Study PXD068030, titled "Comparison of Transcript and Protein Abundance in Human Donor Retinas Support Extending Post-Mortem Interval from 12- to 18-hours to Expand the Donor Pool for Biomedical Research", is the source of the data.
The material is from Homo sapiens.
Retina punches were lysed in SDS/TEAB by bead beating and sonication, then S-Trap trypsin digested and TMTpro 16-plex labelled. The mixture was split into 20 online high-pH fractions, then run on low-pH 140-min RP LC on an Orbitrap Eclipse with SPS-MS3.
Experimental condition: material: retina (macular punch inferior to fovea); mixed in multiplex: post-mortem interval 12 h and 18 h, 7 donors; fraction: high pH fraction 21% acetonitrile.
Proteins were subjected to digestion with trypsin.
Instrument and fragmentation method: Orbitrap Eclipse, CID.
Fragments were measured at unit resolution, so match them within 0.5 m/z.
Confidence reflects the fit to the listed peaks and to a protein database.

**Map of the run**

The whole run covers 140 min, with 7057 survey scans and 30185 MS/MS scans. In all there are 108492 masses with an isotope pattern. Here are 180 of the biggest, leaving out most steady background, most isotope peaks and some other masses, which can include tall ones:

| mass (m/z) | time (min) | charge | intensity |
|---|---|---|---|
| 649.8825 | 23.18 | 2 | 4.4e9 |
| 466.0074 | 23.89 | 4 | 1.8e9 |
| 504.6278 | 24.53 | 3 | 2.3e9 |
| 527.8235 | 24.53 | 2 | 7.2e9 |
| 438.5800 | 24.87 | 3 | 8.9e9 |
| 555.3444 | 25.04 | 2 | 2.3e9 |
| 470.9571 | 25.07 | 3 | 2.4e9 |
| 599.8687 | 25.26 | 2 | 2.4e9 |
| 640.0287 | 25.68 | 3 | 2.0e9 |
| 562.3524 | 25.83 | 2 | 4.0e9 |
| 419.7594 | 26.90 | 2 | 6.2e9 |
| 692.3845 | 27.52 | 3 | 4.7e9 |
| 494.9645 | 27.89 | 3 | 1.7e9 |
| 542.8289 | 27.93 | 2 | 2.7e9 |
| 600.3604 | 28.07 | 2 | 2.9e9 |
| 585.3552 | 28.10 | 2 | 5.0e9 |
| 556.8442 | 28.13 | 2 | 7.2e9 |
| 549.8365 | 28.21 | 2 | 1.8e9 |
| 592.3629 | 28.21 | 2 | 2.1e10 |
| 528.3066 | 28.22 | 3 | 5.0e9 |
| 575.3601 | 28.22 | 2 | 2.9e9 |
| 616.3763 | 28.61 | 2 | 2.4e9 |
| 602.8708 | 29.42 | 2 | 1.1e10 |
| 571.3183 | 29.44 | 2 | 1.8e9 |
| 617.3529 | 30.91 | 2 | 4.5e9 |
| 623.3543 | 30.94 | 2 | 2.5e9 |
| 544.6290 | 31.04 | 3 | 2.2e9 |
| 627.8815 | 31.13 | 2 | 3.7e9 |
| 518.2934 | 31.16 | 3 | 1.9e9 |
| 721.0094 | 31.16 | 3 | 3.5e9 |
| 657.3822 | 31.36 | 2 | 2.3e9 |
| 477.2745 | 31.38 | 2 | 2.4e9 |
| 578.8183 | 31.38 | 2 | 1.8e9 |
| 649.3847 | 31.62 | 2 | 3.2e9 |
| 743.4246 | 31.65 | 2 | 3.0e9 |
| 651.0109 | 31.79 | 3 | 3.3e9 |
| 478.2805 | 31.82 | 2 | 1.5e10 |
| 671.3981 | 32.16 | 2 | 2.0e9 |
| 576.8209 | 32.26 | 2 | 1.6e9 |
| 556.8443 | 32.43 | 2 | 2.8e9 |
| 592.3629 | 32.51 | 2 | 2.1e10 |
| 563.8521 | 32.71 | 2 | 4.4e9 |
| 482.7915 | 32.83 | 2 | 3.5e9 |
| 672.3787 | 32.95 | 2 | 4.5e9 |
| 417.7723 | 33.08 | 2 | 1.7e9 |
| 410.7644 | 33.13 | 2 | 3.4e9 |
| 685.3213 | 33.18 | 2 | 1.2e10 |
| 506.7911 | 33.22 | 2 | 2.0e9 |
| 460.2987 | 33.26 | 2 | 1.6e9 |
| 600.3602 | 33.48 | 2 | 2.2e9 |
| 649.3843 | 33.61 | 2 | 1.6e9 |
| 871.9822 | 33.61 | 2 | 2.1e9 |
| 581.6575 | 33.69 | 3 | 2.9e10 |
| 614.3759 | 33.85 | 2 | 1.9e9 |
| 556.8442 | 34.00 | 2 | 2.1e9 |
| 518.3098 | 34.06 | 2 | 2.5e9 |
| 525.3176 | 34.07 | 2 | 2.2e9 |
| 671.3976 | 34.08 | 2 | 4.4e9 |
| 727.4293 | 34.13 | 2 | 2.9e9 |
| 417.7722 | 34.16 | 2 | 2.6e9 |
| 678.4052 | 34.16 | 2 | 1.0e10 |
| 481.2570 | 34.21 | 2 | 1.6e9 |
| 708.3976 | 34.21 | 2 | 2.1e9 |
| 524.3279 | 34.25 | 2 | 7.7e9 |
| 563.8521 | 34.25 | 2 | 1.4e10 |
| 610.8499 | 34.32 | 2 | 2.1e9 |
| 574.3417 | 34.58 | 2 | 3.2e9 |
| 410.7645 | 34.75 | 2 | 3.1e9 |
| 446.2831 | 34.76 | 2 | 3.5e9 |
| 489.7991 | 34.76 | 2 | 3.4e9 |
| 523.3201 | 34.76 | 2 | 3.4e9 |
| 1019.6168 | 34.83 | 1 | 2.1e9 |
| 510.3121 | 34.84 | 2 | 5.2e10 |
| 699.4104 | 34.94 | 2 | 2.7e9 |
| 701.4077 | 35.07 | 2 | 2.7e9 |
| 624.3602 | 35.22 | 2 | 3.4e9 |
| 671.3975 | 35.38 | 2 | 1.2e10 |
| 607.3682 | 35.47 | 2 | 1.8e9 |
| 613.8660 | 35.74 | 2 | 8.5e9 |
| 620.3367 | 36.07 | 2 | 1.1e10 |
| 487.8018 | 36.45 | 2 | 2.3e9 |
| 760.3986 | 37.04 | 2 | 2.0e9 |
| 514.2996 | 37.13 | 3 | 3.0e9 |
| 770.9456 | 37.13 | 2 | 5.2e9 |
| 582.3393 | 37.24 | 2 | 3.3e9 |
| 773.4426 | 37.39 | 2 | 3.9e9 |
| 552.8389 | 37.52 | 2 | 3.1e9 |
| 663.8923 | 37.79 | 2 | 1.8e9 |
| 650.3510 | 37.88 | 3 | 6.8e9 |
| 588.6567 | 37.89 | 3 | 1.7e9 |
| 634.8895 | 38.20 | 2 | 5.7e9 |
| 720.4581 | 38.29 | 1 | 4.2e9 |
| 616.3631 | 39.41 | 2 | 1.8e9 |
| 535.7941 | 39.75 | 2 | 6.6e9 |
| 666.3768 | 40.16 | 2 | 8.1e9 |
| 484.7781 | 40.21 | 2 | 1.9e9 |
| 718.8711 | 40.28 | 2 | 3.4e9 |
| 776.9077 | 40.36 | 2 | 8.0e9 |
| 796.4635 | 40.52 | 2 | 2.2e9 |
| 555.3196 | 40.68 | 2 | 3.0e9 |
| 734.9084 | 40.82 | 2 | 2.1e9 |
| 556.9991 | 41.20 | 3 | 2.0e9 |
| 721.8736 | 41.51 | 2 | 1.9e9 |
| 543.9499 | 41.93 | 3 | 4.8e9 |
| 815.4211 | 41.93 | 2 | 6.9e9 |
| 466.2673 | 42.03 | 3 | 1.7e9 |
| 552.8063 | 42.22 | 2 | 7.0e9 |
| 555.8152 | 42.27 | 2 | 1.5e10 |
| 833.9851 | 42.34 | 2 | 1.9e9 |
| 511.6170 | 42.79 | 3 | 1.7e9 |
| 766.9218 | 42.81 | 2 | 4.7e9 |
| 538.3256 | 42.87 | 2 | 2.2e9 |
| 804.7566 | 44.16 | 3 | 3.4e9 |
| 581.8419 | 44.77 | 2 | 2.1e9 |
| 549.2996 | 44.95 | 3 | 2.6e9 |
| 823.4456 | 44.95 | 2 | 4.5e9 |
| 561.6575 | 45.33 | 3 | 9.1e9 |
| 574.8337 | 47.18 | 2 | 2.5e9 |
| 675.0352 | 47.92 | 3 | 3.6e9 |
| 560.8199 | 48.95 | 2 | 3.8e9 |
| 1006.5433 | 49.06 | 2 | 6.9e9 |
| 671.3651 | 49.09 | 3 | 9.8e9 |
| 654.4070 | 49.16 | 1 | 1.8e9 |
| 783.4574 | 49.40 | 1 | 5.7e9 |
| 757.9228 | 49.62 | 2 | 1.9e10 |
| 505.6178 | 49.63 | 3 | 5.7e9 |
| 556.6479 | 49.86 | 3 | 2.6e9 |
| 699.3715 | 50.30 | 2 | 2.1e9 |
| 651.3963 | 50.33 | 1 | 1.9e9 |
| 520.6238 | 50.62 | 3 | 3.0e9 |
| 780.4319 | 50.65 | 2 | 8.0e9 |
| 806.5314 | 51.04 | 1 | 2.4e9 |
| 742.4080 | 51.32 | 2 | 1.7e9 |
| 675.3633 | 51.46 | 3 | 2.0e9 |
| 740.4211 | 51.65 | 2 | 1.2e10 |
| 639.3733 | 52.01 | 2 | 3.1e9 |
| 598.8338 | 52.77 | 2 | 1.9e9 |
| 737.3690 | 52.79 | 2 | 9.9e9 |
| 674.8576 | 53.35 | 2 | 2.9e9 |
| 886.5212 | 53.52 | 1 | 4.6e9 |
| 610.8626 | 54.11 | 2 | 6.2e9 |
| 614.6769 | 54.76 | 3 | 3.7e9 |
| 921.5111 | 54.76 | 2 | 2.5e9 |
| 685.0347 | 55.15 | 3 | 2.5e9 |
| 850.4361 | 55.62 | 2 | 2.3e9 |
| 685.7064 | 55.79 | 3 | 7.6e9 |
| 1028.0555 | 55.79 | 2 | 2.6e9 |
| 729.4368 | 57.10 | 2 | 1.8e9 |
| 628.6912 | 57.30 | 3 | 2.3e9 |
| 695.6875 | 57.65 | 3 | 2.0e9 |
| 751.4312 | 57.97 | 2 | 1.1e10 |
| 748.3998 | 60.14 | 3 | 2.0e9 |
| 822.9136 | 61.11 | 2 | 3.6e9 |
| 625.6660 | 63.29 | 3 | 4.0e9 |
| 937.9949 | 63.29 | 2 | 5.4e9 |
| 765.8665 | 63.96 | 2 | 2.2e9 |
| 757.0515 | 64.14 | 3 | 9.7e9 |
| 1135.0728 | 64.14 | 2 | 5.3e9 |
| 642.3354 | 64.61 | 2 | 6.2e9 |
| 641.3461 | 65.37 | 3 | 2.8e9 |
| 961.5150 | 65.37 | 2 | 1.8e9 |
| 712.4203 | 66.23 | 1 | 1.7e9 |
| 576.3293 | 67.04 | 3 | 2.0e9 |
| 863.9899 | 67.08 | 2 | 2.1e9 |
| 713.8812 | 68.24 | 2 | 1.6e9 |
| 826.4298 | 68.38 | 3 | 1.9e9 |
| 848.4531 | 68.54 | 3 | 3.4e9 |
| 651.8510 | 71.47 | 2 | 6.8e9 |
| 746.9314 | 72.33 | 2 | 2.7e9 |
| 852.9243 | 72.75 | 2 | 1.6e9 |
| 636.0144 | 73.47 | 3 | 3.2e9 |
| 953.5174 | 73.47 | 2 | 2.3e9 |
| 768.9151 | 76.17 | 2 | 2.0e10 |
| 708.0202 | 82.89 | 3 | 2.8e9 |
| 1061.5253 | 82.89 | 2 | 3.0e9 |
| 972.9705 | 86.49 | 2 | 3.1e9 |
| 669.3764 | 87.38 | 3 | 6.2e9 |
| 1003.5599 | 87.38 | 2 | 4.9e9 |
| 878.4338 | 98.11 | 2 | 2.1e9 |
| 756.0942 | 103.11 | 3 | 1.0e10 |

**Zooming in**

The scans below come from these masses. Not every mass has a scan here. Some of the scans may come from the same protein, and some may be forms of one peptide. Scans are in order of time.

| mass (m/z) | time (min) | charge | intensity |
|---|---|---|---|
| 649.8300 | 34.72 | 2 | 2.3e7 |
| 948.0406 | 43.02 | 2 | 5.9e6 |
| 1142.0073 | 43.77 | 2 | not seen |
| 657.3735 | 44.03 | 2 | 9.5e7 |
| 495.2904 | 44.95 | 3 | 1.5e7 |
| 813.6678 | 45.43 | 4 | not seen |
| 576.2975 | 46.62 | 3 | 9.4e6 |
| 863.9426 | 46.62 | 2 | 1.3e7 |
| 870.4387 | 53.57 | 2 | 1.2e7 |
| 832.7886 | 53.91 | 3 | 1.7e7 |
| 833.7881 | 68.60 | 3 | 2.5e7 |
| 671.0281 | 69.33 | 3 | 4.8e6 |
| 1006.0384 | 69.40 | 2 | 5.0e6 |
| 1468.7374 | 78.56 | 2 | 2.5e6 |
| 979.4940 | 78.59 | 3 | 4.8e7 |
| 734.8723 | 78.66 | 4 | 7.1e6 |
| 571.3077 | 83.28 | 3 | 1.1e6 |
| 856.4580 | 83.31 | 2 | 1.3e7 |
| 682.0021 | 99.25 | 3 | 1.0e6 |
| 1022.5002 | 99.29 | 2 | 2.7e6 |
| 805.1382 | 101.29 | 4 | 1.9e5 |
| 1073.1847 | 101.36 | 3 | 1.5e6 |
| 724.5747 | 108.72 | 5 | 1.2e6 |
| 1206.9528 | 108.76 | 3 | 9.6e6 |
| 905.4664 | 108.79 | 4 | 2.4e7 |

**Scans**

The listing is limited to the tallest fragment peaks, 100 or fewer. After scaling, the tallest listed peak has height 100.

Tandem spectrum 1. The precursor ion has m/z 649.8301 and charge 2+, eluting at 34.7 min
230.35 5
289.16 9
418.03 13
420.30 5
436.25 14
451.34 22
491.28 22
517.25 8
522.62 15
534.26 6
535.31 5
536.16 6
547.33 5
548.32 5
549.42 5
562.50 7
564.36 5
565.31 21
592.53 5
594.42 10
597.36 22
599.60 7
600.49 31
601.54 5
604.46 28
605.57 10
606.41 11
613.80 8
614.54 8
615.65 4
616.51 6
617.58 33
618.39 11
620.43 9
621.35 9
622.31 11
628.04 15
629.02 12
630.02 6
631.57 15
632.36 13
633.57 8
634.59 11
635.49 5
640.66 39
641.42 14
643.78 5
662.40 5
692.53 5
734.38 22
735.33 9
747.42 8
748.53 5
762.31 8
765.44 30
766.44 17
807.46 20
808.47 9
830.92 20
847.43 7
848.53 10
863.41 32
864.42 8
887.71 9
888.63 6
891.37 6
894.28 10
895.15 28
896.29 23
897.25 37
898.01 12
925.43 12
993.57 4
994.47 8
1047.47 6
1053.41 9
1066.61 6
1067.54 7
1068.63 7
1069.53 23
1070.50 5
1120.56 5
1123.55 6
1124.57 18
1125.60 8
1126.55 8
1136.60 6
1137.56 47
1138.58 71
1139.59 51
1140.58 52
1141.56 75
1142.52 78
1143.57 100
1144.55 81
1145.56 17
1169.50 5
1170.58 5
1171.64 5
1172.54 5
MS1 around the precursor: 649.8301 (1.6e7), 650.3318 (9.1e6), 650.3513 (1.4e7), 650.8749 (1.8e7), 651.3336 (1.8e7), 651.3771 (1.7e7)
Assigned peaks: 534.26 = y4 | 734.38 = y6 | 863.41 = y7 | 436.25 = b1 | 565.31 = b2 | 765.44 = b4 | 925.43 = b5 | 1053.41 = b6 | 1124.57 = b7 | 517.25 = y4-NH3 | 547.33 = b2-H2O | 747.42 = b4-H2O | 640.66 = parent-H2O^2 | 735.33 = y6 13C | 748.53 = b4-H2O 13C | 766.44 = b4 13C | 864.42 = y7 13C | 1125.60 = b7 13C
Top candidate: [TMTpro]-MESIC[Carbamidomethyl]QAR - 0.90
Source protein: Nesprin-2 (SYNE2, Q8WXH0)

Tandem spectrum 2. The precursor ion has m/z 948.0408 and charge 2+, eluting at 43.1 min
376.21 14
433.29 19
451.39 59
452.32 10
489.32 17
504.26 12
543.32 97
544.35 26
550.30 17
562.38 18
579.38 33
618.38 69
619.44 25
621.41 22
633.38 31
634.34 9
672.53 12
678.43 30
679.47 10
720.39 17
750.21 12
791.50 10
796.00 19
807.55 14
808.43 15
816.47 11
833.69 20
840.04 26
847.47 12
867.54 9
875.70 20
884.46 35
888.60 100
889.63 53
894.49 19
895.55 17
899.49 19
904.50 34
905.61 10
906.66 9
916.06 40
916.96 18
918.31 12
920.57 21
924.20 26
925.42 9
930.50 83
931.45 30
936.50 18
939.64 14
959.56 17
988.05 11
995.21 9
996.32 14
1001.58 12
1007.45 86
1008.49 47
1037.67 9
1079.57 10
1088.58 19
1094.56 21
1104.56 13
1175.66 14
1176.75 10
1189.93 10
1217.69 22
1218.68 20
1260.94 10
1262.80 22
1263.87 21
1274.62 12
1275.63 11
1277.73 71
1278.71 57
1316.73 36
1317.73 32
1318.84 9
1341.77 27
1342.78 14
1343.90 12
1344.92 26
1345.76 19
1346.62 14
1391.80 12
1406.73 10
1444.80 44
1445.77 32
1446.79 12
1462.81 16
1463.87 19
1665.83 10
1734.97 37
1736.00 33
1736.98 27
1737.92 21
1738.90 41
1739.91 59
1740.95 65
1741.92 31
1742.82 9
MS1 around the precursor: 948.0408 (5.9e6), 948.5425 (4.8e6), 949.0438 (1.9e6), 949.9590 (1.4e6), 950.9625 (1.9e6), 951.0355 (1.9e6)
Assigned peaks: 451.39 = y1 | 579.38 = y2 | 678.43 = y3 | 791.50 = y4 | 888.60 = y5 | 959.56 = y6 | 1088.58 = y7 | 1175.66 = y8 | 1262.80 = y9 | 1391.80 = y10 | 1462.81 = y11 | 433.29 = b1 | 504.26 = b2 | 633.38 = b3 | 720.39 = b4 | 807.55 = b5 | 936.50 = b6 | 1007.45 = b7 | 1104.56 = b8 | 1217.69 = b9 | 1316.73 = b10 | 1444.80 = b11 | 562.38 = y2-NH3 | 452.32 = y1 13C | 634.34 = b3 13C | 679.47 = y3 13C | 889.63 = y5 13C | 1008.49 = b7 13C | 1176.75 = y8 13C | 1218.68 = b9 13C | 1263.87 = y9 13C | 1317.73 = b10 13C | 1445.77 = b11 13C
Top candidate: [TMTpro]-QAESSEAPLVQK[TMTpro] - 0.99
Source protein: Nesprin-2 (SYNE2, Q8WXH0)

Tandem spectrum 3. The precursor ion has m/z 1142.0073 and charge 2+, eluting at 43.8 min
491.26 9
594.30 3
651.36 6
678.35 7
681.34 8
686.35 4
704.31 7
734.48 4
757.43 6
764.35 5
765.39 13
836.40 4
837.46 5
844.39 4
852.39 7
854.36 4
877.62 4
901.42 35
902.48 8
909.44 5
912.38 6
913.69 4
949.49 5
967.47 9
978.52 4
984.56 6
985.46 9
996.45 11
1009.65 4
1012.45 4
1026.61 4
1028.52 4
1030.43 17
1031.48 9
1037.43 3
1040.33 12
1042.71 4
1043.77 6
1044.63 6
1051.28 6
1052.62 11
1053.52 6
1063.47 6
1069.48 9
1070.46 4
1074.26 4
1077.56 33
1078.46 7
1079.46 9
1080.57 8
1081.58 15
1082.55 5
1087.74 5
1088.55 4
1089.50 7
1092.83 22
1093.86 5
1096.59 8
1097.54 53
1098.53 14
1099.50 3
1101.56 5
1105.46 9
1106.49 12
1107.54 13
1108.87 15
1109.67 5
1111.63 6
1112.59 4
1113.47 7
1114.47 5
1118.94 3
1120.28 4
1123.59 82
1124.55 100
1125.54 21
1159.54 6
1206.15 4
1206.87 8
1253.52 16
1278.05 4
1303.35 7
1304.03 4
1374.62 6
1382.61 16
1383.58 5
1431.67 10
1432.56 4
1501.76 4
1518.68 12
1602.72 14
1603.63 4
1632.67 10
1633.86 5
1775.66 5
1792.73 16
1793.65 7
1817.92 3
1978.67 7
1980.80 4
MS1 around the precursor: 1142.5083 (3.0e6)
Assigned peaks: 594.30 = y4 | 681.34 = y5 | 844.39 = y6 | 901.42 = y7 | 1030.43 = y8 | 1159.54 = y9 | 1374.62 = y11 | 1431.67 = y12 | 1518.68 = y13 | 1632.67 = y14 | 1792.73 = y15 | 491.26 = b1 | 651.36 = b2 | 765.39 = b3 | 852.39 = b4 | 909.44 = b5 | 996.45 = b6 | 1124.55 = b7 | 1253.52 = b8 | 1382.61 = b9 | 1602.72 = b11 | 1817.92 = b13 | 1980.80 = b14 | 1012.45 = y8-H2O | 1775.66 = y15-NH3 | 978.52 = b6-H2O | 1106.49 = b7-H2O | 1107.54 = b7-NH3 | 1096.59 = a7 | 902.48 = y7 13C | 1031.48 = y8 13C | 1125.54 = b7 13C | 1383.58 = b9 13C | 1432.56 = y12 13C | 1603.63 = b11 13C | 1633.86 = y14 13C | 1793.65 = y15 13C
Top candidate: [TMTpro]-WC[Carbamidomethyl]NSGSQEEGYSQYQR - 0.99
Source protein: THO complex subunit 7 (THOC7, Q6I9Y2)

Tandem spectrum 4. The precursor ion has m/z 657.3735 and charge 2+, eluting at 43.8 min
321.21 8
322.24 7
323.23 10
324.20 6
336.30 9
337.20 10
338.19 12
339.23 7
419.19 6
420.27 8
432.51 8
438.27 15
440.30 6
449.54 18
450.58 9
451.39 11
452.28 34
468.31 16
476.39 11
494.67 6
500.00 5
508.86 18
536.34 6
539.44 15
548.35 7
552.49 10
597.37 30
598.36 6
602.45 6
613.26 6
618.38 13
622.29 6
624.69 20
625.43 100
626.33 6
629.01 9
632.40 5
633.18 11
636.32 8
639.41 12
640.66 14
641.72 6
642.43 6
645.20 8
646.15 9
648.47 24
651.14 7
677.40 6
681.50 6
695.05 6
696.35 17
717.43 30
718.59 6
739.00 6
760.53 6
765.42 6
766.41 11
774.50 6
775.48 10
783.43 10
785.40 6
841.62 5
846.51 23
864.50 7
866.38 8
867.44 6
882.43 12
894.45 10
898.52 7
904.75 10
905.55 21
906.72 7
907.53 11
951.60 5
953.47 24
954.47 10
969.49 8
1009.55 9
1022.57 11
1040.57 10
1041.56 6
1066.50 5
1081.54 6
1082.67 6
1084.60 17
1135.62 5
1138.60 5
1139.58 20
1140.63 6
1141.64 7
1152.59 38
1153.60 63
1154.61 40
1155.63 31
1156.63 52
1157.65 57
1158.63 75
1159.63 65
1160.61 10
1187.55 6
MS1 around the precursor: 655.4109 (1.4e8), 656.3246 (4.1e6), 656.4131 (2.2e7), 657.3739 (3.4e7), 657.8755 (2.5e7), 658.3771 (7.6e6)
Assigned peaks: 618.38 = y6 | 717.43 = y7 | 846.51 = y8 | 468.31 = b1 | 597.37 = b2 | 696.35 = b3 | 783.43 = b4 | 882.43 = b5 | 969.49 = b6 | 1040.57 = b7 | 1139.58 = b8 | 765.42 = b4-H2O | 864.50 = b5-H2O | 951.60 = b6-H2O | 1022.57 = b7-H2O | 440.30 = a1 | 648.47 = parent-H2O^2 | 598.36 = b2 13C | 718.59 = y7 13C | 1041.56 = b7 13C | 1140.63 = b8 13C
Top candidate: [TMTpro]-YEVSVSAVR - 0.90
Source protein: Tenascin-R (TNR, Q92752)

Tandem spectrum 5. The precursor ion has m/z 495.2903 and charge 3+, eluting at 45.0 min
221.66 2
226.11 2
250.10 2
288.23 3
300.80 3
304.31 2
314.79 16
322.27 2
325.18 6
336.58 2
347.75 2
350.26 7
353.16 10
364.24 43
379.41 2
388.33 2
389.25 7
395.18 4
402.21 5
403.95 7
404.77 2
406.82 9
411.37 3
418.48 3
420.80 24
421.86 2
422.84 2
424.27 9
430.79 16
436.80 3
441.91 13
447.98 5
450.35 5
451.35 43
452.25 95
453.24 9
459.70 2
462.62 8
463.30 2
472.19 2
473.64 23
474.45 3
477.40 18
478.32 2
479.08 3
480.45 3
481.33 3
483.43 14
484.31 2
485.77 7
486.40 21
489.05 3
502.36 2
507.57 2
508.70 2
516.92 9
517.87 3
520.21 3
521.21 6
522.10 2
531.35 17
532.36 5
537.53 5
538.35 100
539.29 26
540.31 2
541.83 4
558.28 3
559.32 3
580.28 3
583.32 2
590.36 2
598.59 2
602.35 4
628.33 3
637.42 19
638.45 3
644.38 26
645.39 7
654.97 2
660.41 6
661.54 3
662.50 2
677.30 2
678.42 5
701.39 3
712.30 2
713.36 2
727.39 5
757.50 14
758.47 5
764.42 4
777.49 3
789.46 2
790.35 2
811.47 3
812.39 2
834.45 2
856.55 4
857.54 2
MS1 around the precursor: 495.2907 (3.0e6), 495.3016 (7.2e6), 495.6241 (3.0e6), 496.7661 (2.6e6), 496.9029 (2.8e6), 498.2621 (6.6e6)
Assigned peaks: 288.23 = y2 | 402.21 = y3 | 531.35 = y4 | 644.38 = y5 | 757.50 = y6 | 856.55 = y7 | 628.33 = b3 | 314.79 = b3^2 | 727.39 = b4 | 364.24 = b4^2 | 420.80 = b5^2 | 477.40 = b6^2 | 532.36 = y4 13C | 645.39 = y5 13C | 758.47 = y6 13C | 857.54 = y7 13C
Top candidate: [TMTpro]-HGEVILENIR - 0.99
Source protein: Nesprin-2 (SYNE2, Q8WXH0)

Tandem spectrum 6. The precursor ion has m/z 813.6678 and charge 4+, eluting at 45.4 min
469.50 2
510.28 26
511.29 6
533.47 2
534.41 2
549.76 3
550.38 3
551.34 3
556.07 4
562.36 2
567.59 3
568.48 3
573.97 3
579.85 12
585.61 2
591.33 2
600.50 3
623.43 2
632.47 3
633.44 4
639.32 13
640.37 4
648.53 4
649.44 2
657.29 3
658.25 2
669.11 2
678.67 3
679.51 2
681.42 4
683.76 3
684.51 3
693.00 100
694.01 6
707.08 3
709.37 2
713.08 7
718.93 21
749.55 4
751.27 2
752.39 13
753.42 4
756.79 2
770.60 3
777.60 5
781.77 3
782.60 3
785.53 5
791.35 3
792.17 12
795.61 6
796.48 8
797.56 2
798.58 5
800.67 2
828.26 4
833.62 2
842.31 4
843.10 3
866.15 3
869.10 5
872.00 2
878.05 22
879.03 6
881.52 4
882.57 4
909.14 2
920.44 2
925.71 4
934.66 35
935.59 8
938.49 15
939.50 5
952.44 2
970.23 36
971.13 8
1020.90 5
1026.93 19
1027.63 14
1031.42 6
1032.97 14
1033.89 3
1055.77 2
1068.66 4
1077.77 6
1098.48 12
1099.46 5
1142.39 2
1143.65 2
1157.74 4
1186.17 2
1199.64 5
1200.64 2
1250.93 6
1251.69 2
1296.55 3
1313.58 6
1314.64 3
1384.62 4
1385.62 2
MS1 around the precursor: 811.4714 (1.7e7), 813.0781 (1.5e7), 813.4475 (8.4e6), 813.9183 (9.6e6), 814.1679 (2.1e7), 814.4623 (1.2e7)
Assigned peaks: 510.28 = y4 | 639.32 = y5 | 752.39 = y6 | 881.52 = y7 | 938.49 = y8 | 1098.48 = y9 | 1199.64 = y10 | 1313.58 = y11 | 1384.62 = y12 | 709.37 = b4 | 952.44 = b6 | 792.17 = b9^2 | 878.05 = b11^2 | 970.23 = b13^2 | 920.44 = y8-H2O | 693.00 = y12^2 or b7^2 | 934.66 = b12^2 or y17^2 | 1026.93 = b14^2 or b23^3 | 511.29 = y4 13C | 640.37 = y5 13C | 753.42 = y6 13C | 939.50 = y8 13C | 1099.46 = y9 13C | 1200.64 = y10 13C | 1314.64 = y11 13C | 1385.62 = y12 13C
Top candidate: [TMTpro]-SSETNEK[TMTpro]PTTALANTC[Carbamidomethyl]GELEPTHR - 0.99
Source protein: Sterile alpha motif domain-containing protein 7 (SAMD7, Q7Z3H4)

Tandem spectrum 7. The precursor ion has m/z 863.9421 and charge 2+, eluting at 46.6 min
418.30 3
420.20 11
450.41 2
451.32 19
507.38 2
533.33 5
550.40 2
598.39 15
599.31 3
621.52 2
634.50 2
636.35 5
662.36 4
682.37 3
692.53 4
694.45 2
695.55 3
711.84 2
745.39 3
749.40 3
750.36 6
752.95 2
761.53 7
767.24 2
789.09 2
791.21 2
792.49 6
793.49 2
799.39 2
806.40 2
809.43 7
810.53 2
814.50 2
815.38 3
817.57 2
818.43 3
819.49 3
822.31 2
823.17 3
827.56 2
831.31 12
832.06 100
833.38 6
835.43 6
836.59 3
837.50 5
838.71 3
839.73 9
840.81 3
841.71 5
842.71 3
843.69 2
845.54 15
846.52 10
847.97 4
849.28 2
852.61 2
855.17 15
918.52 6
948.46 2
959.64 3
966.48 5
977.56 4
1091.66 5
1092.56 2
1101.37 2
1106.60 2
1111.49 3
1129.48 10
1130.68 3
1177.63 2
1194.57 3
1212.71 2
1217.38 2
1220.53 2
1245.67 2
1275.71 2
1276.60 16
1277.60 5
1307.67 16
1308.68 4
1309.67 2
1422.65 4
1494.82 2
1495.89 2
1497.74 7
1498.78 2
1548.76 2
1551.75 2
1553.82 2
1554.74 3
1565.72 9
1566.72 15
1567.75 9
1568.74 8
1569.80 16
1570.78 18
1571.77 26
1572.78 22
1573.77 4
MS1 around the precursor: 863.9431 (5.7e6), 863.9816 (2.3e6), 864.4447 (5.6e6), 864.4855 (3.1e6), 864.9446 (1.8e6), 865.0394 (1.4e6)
Assigned peaks: 451.32 = y1 | 598.39 = y2 | 761.53 = y3 | 977.56 = y5 | 1091.66 = y6 | 1307.67 = y8 | 420.20 = b1 | 636.35 = b3 | 750.36 = b4 | 966.48 = b6 | 1129.48 = b7 | 1276.60 = b8 | 845.54 = y4-NH3 | 948.46 = b6-H2O | 1111.49 = b7-H2O | 855.17 = parent-H2O^2 | 599.31 = y2 13C | 846.52 = y4-NH3 13C | 1092.56 = y6 13C | 1277.60 = b8 13C | 1308.68 = y8 13C
Top candidate: [TMTpro]-DSENDTYFK[TMTpro] - 0.99
Source protein: Nesprin-2 (SYNE2, Q8WXH0)

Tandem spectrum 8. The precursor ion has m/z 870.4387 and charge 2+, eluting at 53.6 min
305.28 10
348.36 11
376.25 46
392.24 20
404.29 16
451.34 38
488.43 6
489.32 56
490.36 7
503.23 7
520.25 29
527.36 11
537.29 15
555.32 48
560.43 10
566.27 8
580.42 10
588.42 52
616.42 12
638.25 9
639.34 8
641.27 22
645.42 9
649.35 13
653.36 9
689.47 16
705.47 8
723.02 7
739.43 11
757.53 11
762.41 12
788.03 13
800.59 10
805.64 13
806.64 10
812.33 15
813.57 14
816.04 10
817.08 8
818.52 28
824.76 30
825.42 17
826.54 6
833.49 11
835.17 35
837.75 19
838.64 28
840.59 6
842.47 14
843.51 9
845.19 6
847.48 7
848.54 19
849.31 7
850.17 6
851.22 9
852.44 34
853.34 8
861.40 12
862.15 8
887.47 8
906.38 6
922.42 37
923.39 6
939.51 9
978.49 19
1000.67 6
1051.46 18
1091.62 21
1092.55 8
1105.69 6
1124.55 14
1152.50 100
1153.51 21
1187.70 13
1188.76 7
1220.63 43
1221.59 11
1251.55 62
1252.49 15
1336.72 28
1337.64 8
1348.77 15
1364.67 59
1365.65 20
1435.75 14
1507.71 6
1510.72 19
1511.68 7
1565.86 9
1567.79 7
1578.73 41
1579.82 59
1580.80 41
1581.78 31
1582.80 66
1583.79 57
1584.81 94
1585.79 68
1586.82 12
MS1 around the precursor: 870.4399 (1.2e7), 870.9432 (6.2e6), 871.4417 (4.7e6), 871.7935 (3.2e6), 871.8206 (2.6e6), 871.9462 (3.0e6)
Assigned peaks: 392.24 = y3 | 520.25 = y4 | 649.35 = y5 | 762.41 = y6 | 922.42 = y7 | 1051.46 = y8 | 1152.50 = y9 | 1251.55 = y10 | 1364.67 = y11 | 376.25 = b1 | 489.32 = b2 | 588.42 = b3 | 689.47 = b4 | 818.52 = b5 | 978.49 = b6 | 1091.62 = b7 | 1220.63 = b8 | 1348.77 = b9 | 1565.86 = b11 | 503.23 = y4-NH3 | 800.59 = b5-H2O | 348.36 = a1 | 560.43 = a3 | 861.40 = parent-H2O^2 | 490.36 = b2 13C | 923.39 = y7 13C | 1092.55 = b7 13C | 1153.51 = y9 13C | 1221.59 = b8 13C | 1252.49 = y10 13C | 1365.65 = y11 13C
Top candidate: [TMTpro]-ALVTEC[Carbamidomethyl]LEQC[Carbamidomethyl]GR - 0.99
Source protein: Nesprin-2 (SYNE2, Q8WXH0)

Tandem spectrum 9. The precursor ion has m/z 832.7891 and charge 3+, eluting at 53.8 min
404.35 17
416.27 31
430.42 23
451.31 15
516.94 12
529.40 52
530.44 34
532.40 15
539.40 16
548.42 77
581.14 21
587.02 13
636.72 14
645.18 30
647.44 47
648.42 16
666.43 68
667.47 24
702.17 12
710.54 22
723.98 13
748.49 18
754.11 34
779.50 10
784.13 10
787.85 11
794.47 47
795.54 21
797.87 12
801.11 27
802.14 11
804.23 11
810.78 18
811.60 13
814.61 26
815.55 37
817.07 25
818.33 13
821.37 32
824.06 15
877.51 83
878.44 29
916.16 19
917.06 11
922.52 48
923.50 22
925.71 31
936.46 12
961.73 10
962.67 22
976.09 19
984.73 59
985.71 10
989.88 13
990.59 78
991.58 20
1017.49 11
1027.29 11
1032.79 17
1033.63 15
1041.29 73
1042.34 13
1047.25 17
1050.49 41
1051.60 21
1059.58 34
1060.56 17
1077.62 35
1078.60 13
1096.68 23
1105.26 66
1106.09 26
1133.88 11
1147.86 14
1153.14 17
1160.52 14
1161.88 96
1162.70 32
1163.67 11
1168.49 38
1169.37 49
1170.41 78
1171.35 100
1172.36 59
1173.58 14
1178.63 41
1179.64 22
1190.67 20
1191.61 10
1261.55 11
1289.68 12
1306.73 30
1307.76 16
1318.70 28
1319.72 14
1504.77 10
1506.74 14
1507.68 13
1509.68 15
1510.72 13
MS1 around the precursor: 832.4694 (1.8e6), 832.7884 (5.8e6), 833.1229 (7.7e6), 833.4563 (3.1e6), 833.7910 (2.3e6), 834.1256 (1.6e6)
Assigned peaks: 416.27 = y3 | 529.40 = y4 | 666.43 = y5 | 794.47 = y6 | 922.52 = y7 | 1050.49 = y8 | 1178.63 = y9 | 1306.73 = y10 | 710.54 = y11^2 | 754.11 = y12^2 | 810.78 = y13^2 | 925.71 = y15^2 | 1047.25 = y17^2 | 404.35 = b1 | 532.40 = b2 | 647.44 = b3 | 748.49 = b4 | 877.51 = b5 | 990.59 = b6 | 1077.62 = b7 | 1190.67 = b8 | 1318.70 = b9 | 723.98 = b10^2 | 916.16 = b13^2 | 984.73 = b14^2 | 1041.29 = b15^2 | 1105.26 = b16^2 | 1161.88 = b17^2 | 1059.58 = b7-H2O | 667.47 = y5 13C | 795.54 = y6 13C | 878.44 = b5 13C | 923.50 = y7 13C | 991.58 = b6 13C | 1051.60 = y8 13C | 1078.60 = b7 13C | 1179.64 = y9 13C | 1191.61 = b8 13C | 1307.76 = y10 13C | 1319.72 = b9 13C
Top candidate: [TMTpro]-VQDTEISLQQQQQHLQLR - 0.99
Source protein: Nesprin-2 (SYNE2, Q8WXH0)

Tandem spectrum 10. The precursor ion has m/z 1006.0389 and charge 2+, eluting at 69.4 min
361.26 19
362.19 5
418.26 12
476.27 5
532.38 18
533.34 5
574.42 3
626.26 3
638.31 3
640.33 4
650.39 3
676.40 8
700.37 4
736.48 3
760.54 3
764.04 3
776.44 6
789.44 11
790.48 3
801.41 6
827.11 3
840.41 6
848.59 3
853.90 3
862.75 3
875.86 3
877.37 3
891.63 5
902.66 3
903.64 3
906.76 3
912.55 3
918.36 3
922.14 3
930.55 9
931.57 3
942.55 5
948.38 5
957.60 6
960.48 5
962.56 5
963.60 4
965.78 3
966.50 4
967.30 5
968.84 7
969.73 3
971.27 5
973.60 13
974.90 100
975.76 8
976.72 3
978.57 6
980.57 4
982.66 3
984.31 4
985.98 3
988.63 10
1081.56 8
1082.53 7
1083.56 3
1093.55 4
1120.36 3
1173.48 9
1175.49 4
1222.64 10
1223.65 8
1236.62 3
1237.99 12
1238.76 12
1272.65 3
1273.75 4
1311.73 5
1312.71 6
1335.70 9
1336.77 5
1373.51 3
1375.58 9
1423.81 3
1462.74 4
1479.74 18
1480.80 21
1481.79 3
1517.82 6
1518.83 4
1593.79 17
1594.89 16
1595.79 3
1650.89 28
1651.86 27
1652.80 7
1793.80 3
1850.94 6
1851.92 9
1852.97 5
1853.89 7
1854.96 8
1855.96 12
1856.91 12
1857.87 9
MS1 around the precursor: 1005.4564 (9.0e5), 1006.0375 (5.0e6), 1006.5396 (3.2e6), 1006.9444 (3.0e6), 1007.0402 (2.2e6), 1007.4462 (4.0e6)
Assigned peaks: 361.26 = y3 | 476.27 = y4 | 676.40 = y6 | 789.44 = y7 | 1081.56 = y9 | 1311.73 = y11 | 1479.74 = y13 | 1593.79 = y14 | 418.26 = b1 | 532.38 = b2 | 700.37 = b4 | 801.41 = b5 | 930.55 = b6 | 1093.55 = b7 | 1222.64 = b8 | 1335.70 = b9 | 1650.89 = b12 | 1462.74 = y13-NH3 | 912.55 = b6-H2O | 1517.82 = b11-H2O | 362.19 = y3 13C | 533.34 = b2 13C | 790.48 = y7 13C | 931.57 = b6 13C | 1082.53 = y9 13C | 1223.65 = b8 13C | 1336.77 = b9 13C | 1480.80 = y13 13C | 1594.89 = y14 13C | 1651.86 = b12 13C
Top candidate: [TMTpro]-LNPATEYEISLN[Deamidated]SVR - 0.99
Source protein: Tenascin-R (TNR, Q92752)

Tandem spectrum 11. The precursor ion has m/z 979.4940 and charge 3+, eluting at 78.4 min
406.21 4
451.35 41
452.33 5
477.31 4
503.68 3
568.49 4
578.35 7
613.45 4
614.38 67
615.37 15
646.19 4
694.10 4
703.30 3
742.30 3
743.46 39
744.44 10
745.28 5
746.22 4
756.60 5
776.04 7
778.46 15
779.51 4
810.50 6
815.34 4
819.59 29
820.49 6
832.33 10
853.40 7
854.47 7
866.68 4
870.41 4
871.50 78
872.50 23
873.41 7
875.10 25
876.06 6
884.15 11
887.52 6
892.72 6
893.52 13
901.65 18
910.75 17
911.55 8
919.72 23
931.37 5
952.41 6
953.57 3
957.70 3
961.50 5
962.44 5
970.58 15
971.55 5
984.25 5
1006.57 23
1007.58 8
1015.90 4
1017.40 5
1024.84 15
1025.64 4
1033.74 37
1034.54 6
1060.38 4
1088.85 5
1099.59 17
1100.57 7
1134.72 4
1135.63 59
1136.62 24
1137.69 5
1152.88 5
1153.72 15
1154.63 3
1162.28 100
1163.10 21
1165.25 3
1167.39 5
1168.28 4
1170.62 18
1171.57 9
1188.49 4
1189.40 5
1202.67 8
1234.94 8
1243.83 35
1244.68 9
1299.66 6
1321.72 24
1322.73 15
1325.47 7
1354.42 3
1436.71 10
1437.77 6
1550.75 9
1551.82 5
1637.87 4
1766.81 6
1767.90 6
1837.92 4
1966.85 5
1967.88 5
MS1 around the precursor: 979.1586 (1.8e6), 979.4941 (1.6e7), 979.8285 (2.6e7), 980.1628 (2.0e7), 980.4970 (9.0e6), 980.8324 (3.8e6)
Assigned peaks: 451.35 = y1 | 614.38 = y2 | 743.46 = y3 | 871.50 = y4 | 970.58 = y5 | 1099.59 = y6 | 1170.62 = y7 | 1299.66 = y8 | 901.65 = y12^2 | 406.21 = b1 | 477.31 = b2 | 578.35 = b3 | 778.46 = b5 | 893.52 = b6 | 1006.57 = b7 | 1135.63 = b8 | 1321.72 = b9 | 1436.71 = b10 | 1550.75 = b11 | 776.04 = b11^2 | 1637.87 = b12 | 819.59 = b12^2 | 1766.81 = b13 | 884.15 = b13^2 | 1837.92 = b14 | 919.72 = b14^2 | 1966.85 = b15 | 1033.74 = b16^2 | 1162.28 = b18^2 | 1243.83 = b19^2 | 853.40 = y4-H2O | 854.47 = y4-NH3 | 810.50 = b12-H2O^2 | 875.10 = b13-H2O^2 | 910.75 = b14-H2O^2 | 452.33 = y1 13C | 615.37 = y2 13C | 744.44 = y3 13C | 779.51 = b5 13C | 872.50 = y4 13C | 971.55 = y5 13C | 1007.58 = b7 13C | 1100.57 = y6 13C | 1171.57 = y7 13C | 1322.73 = b9 13C | 1437.77 = b10 13C | 1551.82 = b11 13C | 1767.90 = b13 13C | 1967.88 = b15 13C
Top candidate: [TMTpro]-TATSLDLEWDNSEAEVQEYK[TMTpro] - 0.99
Source protein: Tenascin-R (TNR, Q92752)

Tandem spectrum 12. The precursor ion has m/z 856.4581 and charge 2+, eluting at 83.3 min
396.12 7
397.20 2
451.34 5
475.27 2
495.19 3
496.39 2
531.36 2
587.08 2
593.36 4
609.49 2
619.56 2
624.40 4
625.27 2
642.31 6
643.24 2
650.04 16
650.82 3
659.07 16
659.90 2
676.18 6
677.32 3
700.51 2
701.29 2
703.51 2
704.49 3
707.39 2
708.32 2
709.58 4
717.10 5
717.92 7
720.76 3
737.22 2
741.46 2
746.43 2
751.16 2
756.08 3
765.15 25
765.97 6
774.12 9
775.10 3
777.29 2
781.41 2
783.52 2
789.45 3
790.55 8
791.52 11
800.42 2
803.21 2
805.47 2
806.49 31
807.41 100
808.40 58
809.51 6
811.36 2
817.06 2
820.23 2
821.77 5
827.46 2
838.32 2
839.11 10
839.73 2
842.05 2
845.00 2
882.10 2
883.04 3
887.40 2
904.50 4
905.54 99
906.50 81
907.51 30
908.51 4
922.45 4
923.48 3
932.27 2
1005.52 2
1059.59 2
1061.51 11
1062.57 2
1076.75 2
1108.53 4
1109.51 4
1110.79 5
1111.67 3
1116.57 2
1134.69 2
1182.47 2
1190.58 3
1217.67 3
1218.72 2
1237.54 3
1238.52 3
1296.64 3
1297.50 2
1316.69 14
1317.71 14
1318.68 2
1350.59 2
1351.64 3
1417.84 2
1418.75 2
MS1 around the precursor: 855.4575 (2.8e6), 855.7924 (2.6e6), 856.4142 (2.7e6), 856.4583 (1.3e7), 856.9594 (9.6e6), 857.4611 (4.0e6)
Assigned peaks: 396.12 = y3 | 495.19 = y4 | 807.41 = y7 | 906.50 = y8 | 806.49 = b5 | 905.54 = b6 | 1217.67 = b9 | 1316.69 = b10 | 397.20 = y3 13C | 808.40 = y7 13C | 907.51 = y8 13C | 1218.72 = b9 13C | 1317.71 = b10 13C
Top candidate: [TMTpro]-LDSSVVPNTVTEF - 0.99
Source protein: Tenascin-R (TNR, Q92752)

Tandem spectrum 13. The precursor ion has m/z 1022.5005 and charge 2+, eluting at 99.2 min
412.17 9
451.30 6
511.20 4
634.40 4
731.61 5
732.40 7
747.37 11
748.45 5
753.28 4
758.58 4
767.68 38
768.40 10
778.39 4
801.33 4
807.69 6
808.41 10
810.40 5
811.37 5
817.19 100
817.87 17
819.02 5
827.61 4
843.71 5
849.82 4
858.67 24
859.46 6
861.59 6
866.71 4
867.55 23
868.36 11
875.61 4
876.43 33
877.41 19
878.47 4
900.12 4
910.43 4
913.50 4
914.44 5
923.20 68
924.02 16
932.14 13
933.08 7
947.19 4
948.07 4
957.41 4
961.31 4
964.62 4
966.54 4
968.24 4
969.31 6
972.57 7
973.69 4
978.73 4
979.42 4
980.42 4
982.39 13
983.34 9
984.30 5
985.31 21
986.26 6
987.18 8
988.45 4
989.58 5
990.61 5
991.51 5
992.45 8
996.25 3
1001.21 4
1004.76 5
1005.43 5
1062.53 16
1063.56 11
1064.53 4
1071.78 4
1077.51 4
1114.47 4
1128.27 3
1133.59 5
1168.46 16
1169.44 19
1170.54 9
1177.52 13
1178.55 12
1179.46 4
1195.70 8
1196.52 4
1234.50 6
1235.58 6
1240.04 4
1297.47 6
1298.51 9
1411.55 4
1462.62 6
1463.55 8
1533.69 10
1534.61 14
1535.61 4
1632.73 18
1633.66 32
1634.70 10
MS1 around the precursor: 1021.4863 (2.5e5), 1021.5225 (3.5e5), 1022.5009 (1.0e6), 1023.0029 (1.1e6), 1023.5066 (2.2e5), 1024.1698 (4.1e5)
Assigned peaks: 412.17 = y3 | 511.20 = y4 | 810.40 = y7 | 982.39 = y9 | 1168.46 = y10 | 1297.47 = y11 | 634.40 = b3 | 747.37 = b4 | 876.43 = b5 | 1062.53 = b6 | 1177.52 = b7 | 1234.50 = b8 | 1462.62 = b10 | 1533.69 = b11 | 1632.73 = b12 | 748.45 = b4 13C | 877.41 = b5 13C | 983.34 = y9 13C | 1063.56 = b6 13C | 1178.55 = b7 13C
Top candidate: [TMTpro]-SIELEWDGPMAVTEY - 0.99
Source protein: Tenascin-R (TNR, Q92752)

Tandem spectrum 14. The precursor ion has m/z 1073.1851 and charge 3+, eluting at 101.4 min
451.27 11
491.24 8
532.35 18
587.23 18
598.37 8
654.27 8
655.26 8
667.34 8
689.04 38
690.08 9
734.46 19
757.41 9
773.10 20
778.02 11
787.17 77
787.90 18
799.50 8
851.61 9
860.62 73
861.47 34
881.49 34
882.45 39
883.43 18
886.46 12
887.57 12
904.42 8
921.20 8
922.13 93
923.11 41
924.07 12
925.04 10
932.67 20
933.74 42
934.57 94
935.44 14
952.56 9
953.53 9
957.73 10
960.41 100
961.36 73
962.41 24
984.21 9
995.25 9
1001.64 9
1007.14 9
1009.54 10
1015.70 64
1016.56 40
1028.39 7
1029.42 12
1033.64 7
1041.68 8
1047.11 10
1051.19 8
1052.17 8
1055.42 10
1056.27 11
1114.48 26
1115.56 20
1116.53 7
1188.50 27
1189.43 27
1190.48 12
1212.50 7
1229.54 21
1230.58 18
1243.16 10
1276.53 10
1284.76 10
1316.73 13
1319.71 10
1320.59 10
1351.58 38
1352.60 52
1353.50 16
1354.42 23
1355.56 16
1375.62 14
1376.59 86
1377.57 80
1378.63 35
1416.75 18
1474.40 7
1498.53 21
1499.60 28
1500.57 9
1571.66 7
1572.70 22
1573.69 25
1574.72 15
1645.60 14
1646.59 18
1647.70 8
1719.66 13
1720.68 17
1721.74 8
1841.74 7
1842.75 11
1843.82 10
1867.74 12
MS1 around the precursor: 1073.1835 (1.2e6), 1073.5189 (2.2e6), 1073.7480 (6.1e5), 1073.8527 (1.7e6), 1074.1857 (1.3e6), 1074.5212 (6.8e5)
Assigned peaks: 587.23 = y5 | 960.41 = y8 | 1188.50 = y10 | 1351.58 = y11 | 1498.53 = y12 | 1645.60 = y13 | 1841.74 = y15 | 995.25 = y16^2 | 532.35 = b2 | 757.41 = b4 | 886.46 = b5 | 1114.48 = b7 | 1229.54 = b8 | 1376.59 = b9 | 689.04 = b9^2 | 1572.70 = b11 | 860.62 = b12^2 | 933.74 = b13^2 | 1015.70 = b14^2 | 667.34 = y11-H2O^2 | 1212.50 = b8-NH3 | 851.61 = b12-H2O^2 | 961.36 = y8 13C | 1115.56 = b7 13C | 1230.58 = b8 13C | 1377.57 = b9 13C | 1573.69 = b11 13C | 1646.59 = y13 13C
Top candidate: [TMTpro]-LNPQEEVDM[Oxidation]PVFFYIDPEFAEDPR - 0.99
Source protein: Cytochrome c oxidase assembly protein COX11, mitochondrial (COX11, Q9Y6N1)

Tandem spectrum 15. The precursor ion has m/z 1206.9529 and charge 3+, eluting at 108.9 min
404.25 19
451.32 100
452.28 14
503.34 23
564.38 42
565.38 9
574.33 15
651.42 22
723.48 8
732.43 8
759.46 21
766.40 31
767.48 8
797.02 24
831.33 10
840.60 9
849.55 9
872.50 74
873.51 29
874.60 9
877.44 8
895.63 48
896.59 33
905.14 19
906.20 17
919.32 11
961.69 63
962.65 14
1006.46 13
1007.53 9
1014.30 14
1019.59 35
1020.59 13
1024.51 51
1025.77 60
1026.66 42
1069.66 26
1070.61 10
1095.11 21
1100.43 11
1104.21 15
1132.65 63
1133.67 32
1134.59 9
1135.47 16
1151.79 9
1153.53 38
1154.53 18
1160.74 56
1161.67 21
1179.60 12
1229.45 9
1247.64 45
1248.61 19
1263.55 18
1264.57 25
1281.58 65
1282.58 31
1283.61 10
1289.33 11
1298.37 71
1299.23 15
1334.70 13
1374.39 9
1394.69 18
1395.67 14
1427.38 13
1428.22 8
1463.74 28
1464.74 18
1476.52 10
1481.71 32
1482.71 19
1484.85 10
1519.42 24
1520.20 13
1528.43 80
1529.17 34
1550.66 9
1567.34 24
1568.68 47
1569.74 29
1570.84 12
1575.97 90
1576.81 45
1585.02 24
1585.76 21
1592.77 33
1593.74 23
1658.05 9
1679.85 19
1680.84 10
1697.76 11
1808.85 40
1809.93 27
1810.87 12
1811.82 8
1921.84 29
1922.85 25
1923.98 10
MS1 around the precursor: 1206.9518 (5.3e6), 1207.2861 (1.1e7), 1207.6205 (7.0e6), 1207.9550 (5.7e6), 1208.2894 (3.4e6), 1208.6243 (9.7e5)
Assigned peaks: 451.32 = y1 | 564.38 = y2 | 651.42 = y3 | 766.40 = y4 | 895.63 = y5 | 1024.51 = y6 | 1153.53 = y7 | 1281.58 = y8 | 1394.69 = y9 | 1481.71 = y10 | 1568.68 = y11 | 1697.76 = y12 | 849.55 = y12^2 | 1374.39 = y21^2 | 404.25 = b1 | 503.34 = b2 | 574.33 = b3 | 759.46 = b5 | 872.50 = b6 | 1019.59 = b7 | 1132.65 = b8 | 1247.64 = b9 | 1334.70 = b10 | 1463.74 = b11 | 1592.77 = b12 | 1679.85 = b13 | 840.60 = b13^2 | 1808.85 = b14 | 905.14 = b14^2 | 961.69 = b15^2 | 1025.77 = b16^2 | 1298.37 = b21^2 | 1427.38 = b23^2 | 1484.85 = b24^2 | 1528.43 = b25^2 | 1585.02 = b26^2 | 877.44 = y5-H2O | 1006.46 = y6-H2O | 1263.55 = y8-H2O | 1264.57 = y8-NH3 | 723.48 = b11-H2O^2 | 1104.21 = b18-H2O^2 | 1160.74 = b19-H2O^2 | 1289.33 = b21-H2O^2 | 1575.97 = b26-H2O^2 | 1069.66 = b17^2 or y16-H2O^2 | 452.28 = y1 13C | 565.38 = y2 13C | 767.48 = y4 13C | 873.51 = b6 13C | 896.59 = y5 13C | 1007.53 = y6-H2O 13C | 1020.59 = b7 13C | 1133.67 = b8 13C | 1154.53 = y7 13C | 1248.61 = b9 13C | 1282.58 = y8 13C | 1395.67 = y9 13C | 1464.74 = b11 13C | 1482.71 = y10 13C | 1569.74 = y11 13C | 1593.74 = b12 13C | 1680.84 = b13 13C | 1809.93 = b14 13C
Top candidate: [TMTpro]-VVAGQIFLDSEESELESSIQEEEDSLK[TMTpro] - 0.99
Source protein: Protein sel-1 homolog 1 (SEL1L, Q9UBV2)

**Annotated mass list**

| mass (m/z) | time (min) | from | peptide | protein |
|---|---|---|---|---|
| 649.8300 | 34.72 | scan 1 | [TMTpro]-MESIC[Carbamidomethyl]QAR | SYNE2 |
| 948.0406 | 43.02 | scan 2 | [TMTpro]-QAESSEAPLVQK[TMTpro] | SYNE2 |
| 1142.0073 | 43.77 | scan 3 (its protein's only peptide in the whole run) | [TMTpro]-WC[Carbamidomethyl]NSGSQEEGYSQYQR | THOC7 (rests on one peptide) |
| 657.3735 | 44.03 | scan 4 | [TMTpro]-YEVSVSAVR | TNR |
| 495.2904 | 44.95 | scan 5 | [TMTpro]-HGEVILENIR | SYNE2 |
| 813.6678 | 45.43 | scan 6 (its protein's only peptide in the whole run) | [TMTpro]-SSETNEK[TMTpro]PTTALANTC[Carbamidomethyl]GELEPTHR | SAMD7 (rests on one peptide) |
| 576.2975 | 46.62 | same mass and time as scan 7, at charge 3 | [TMTpro]-DSENDTYFK[TMTpro] | SYNE2 |
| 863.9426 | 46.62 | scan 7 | [TMTpro]-DSENDTYFK[TMTpro] | SYNE2 |
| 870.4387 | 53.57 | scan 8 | [TMTpro]-ALVTEC[Carbamidomethyl]LEQC[Carbamidomethyl]GR | SYNE2 |
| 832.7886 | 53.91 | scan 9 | [TMTpro]-VQDTEISLQQQQQHLQLR | SYNE2 |
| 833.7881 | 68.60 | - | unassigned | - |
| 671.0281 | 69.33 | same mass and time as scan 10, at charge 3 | [TMTpro]-LNPATEYEISLN[Deamidated]SVR | TNR |
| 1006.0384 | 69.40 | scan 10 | [TMTpro]-LNPATEYEISLN[Deamidated]SVR | TNR |
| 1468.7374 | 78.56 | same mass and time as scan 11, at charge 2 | [TMTpro]-TATSLDLEWDNSEAEVQEYK[TMTpro] | TNR |
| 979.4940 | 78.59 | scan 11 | [TMTpro]-TATSLDLEWDNSEAEVQEYK[TMTpro] | TNR |
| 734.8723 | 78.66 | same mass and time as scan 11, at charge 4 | [TMTpro]-TATSLDLEWDNSEAEVQEYK[TMTpro] | TNR |
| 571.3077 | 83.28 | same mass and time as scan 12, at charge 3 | [TMTpro]-LDSSVVPNTVTEF | TNR |
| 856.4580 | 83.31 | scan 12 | [TMTpro]-LDSSVVPNTVTEF | TNR |
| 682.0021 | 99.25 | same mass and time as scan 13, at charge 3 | [TMTpro]-SIELEWDGPMAVTEY | TNR |
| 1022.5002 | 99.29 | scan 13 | [TMTpro]-SIELEWDGPMAVTEY | TNR |
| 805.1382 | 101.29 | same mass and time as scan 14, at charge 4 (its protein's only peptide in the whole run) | [TMTpro]-LNPQEEVDM[Oxidation]PVFFYIDPEFAEDPR | COX11 (rests on one peptide) |
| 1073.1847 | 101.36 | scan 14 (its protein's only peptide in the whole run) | [TMTpro]-LNPQEEVDM[Oxidation]PVFFYIDPEFAEDPR | COX11 (rests on one peptide) |
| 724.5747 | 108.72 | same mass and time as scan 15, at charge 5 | [TMTpro]-VVAGQIFLDSEESELESSIQEEEDSLK[TMTpro] | SEL1L |
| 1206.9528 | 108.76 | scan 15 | [TMTpro]-VVAGQIFLDSEESELESSIQEEEDSLK[TMTpro] | SEL1L |
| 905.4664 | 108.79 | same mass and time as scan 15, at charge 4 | [TMTpro]-VVAGQIFLDSEESELESSIQEEEDSLK[TMTpro] | SEL1L |

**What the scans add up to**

- Scans 1, 2, 5, 7, 8 and 9: 6 peptides of Nesprin-2 (SYNE2, Q8WXH0). These scans cover residues 319-327, 1521-1532, 1927-1934, 2103-2114, 2635-2652 and 3929-3938 of its 6885 residues.
- Scans 4, 10, 11, 12 and 13: 5 peptides of Tenascin-R (TNR, Q92752). These scans cover residues 341-355, 570-578, 606-625, 906-918 and 923-937 of its 1358 residues.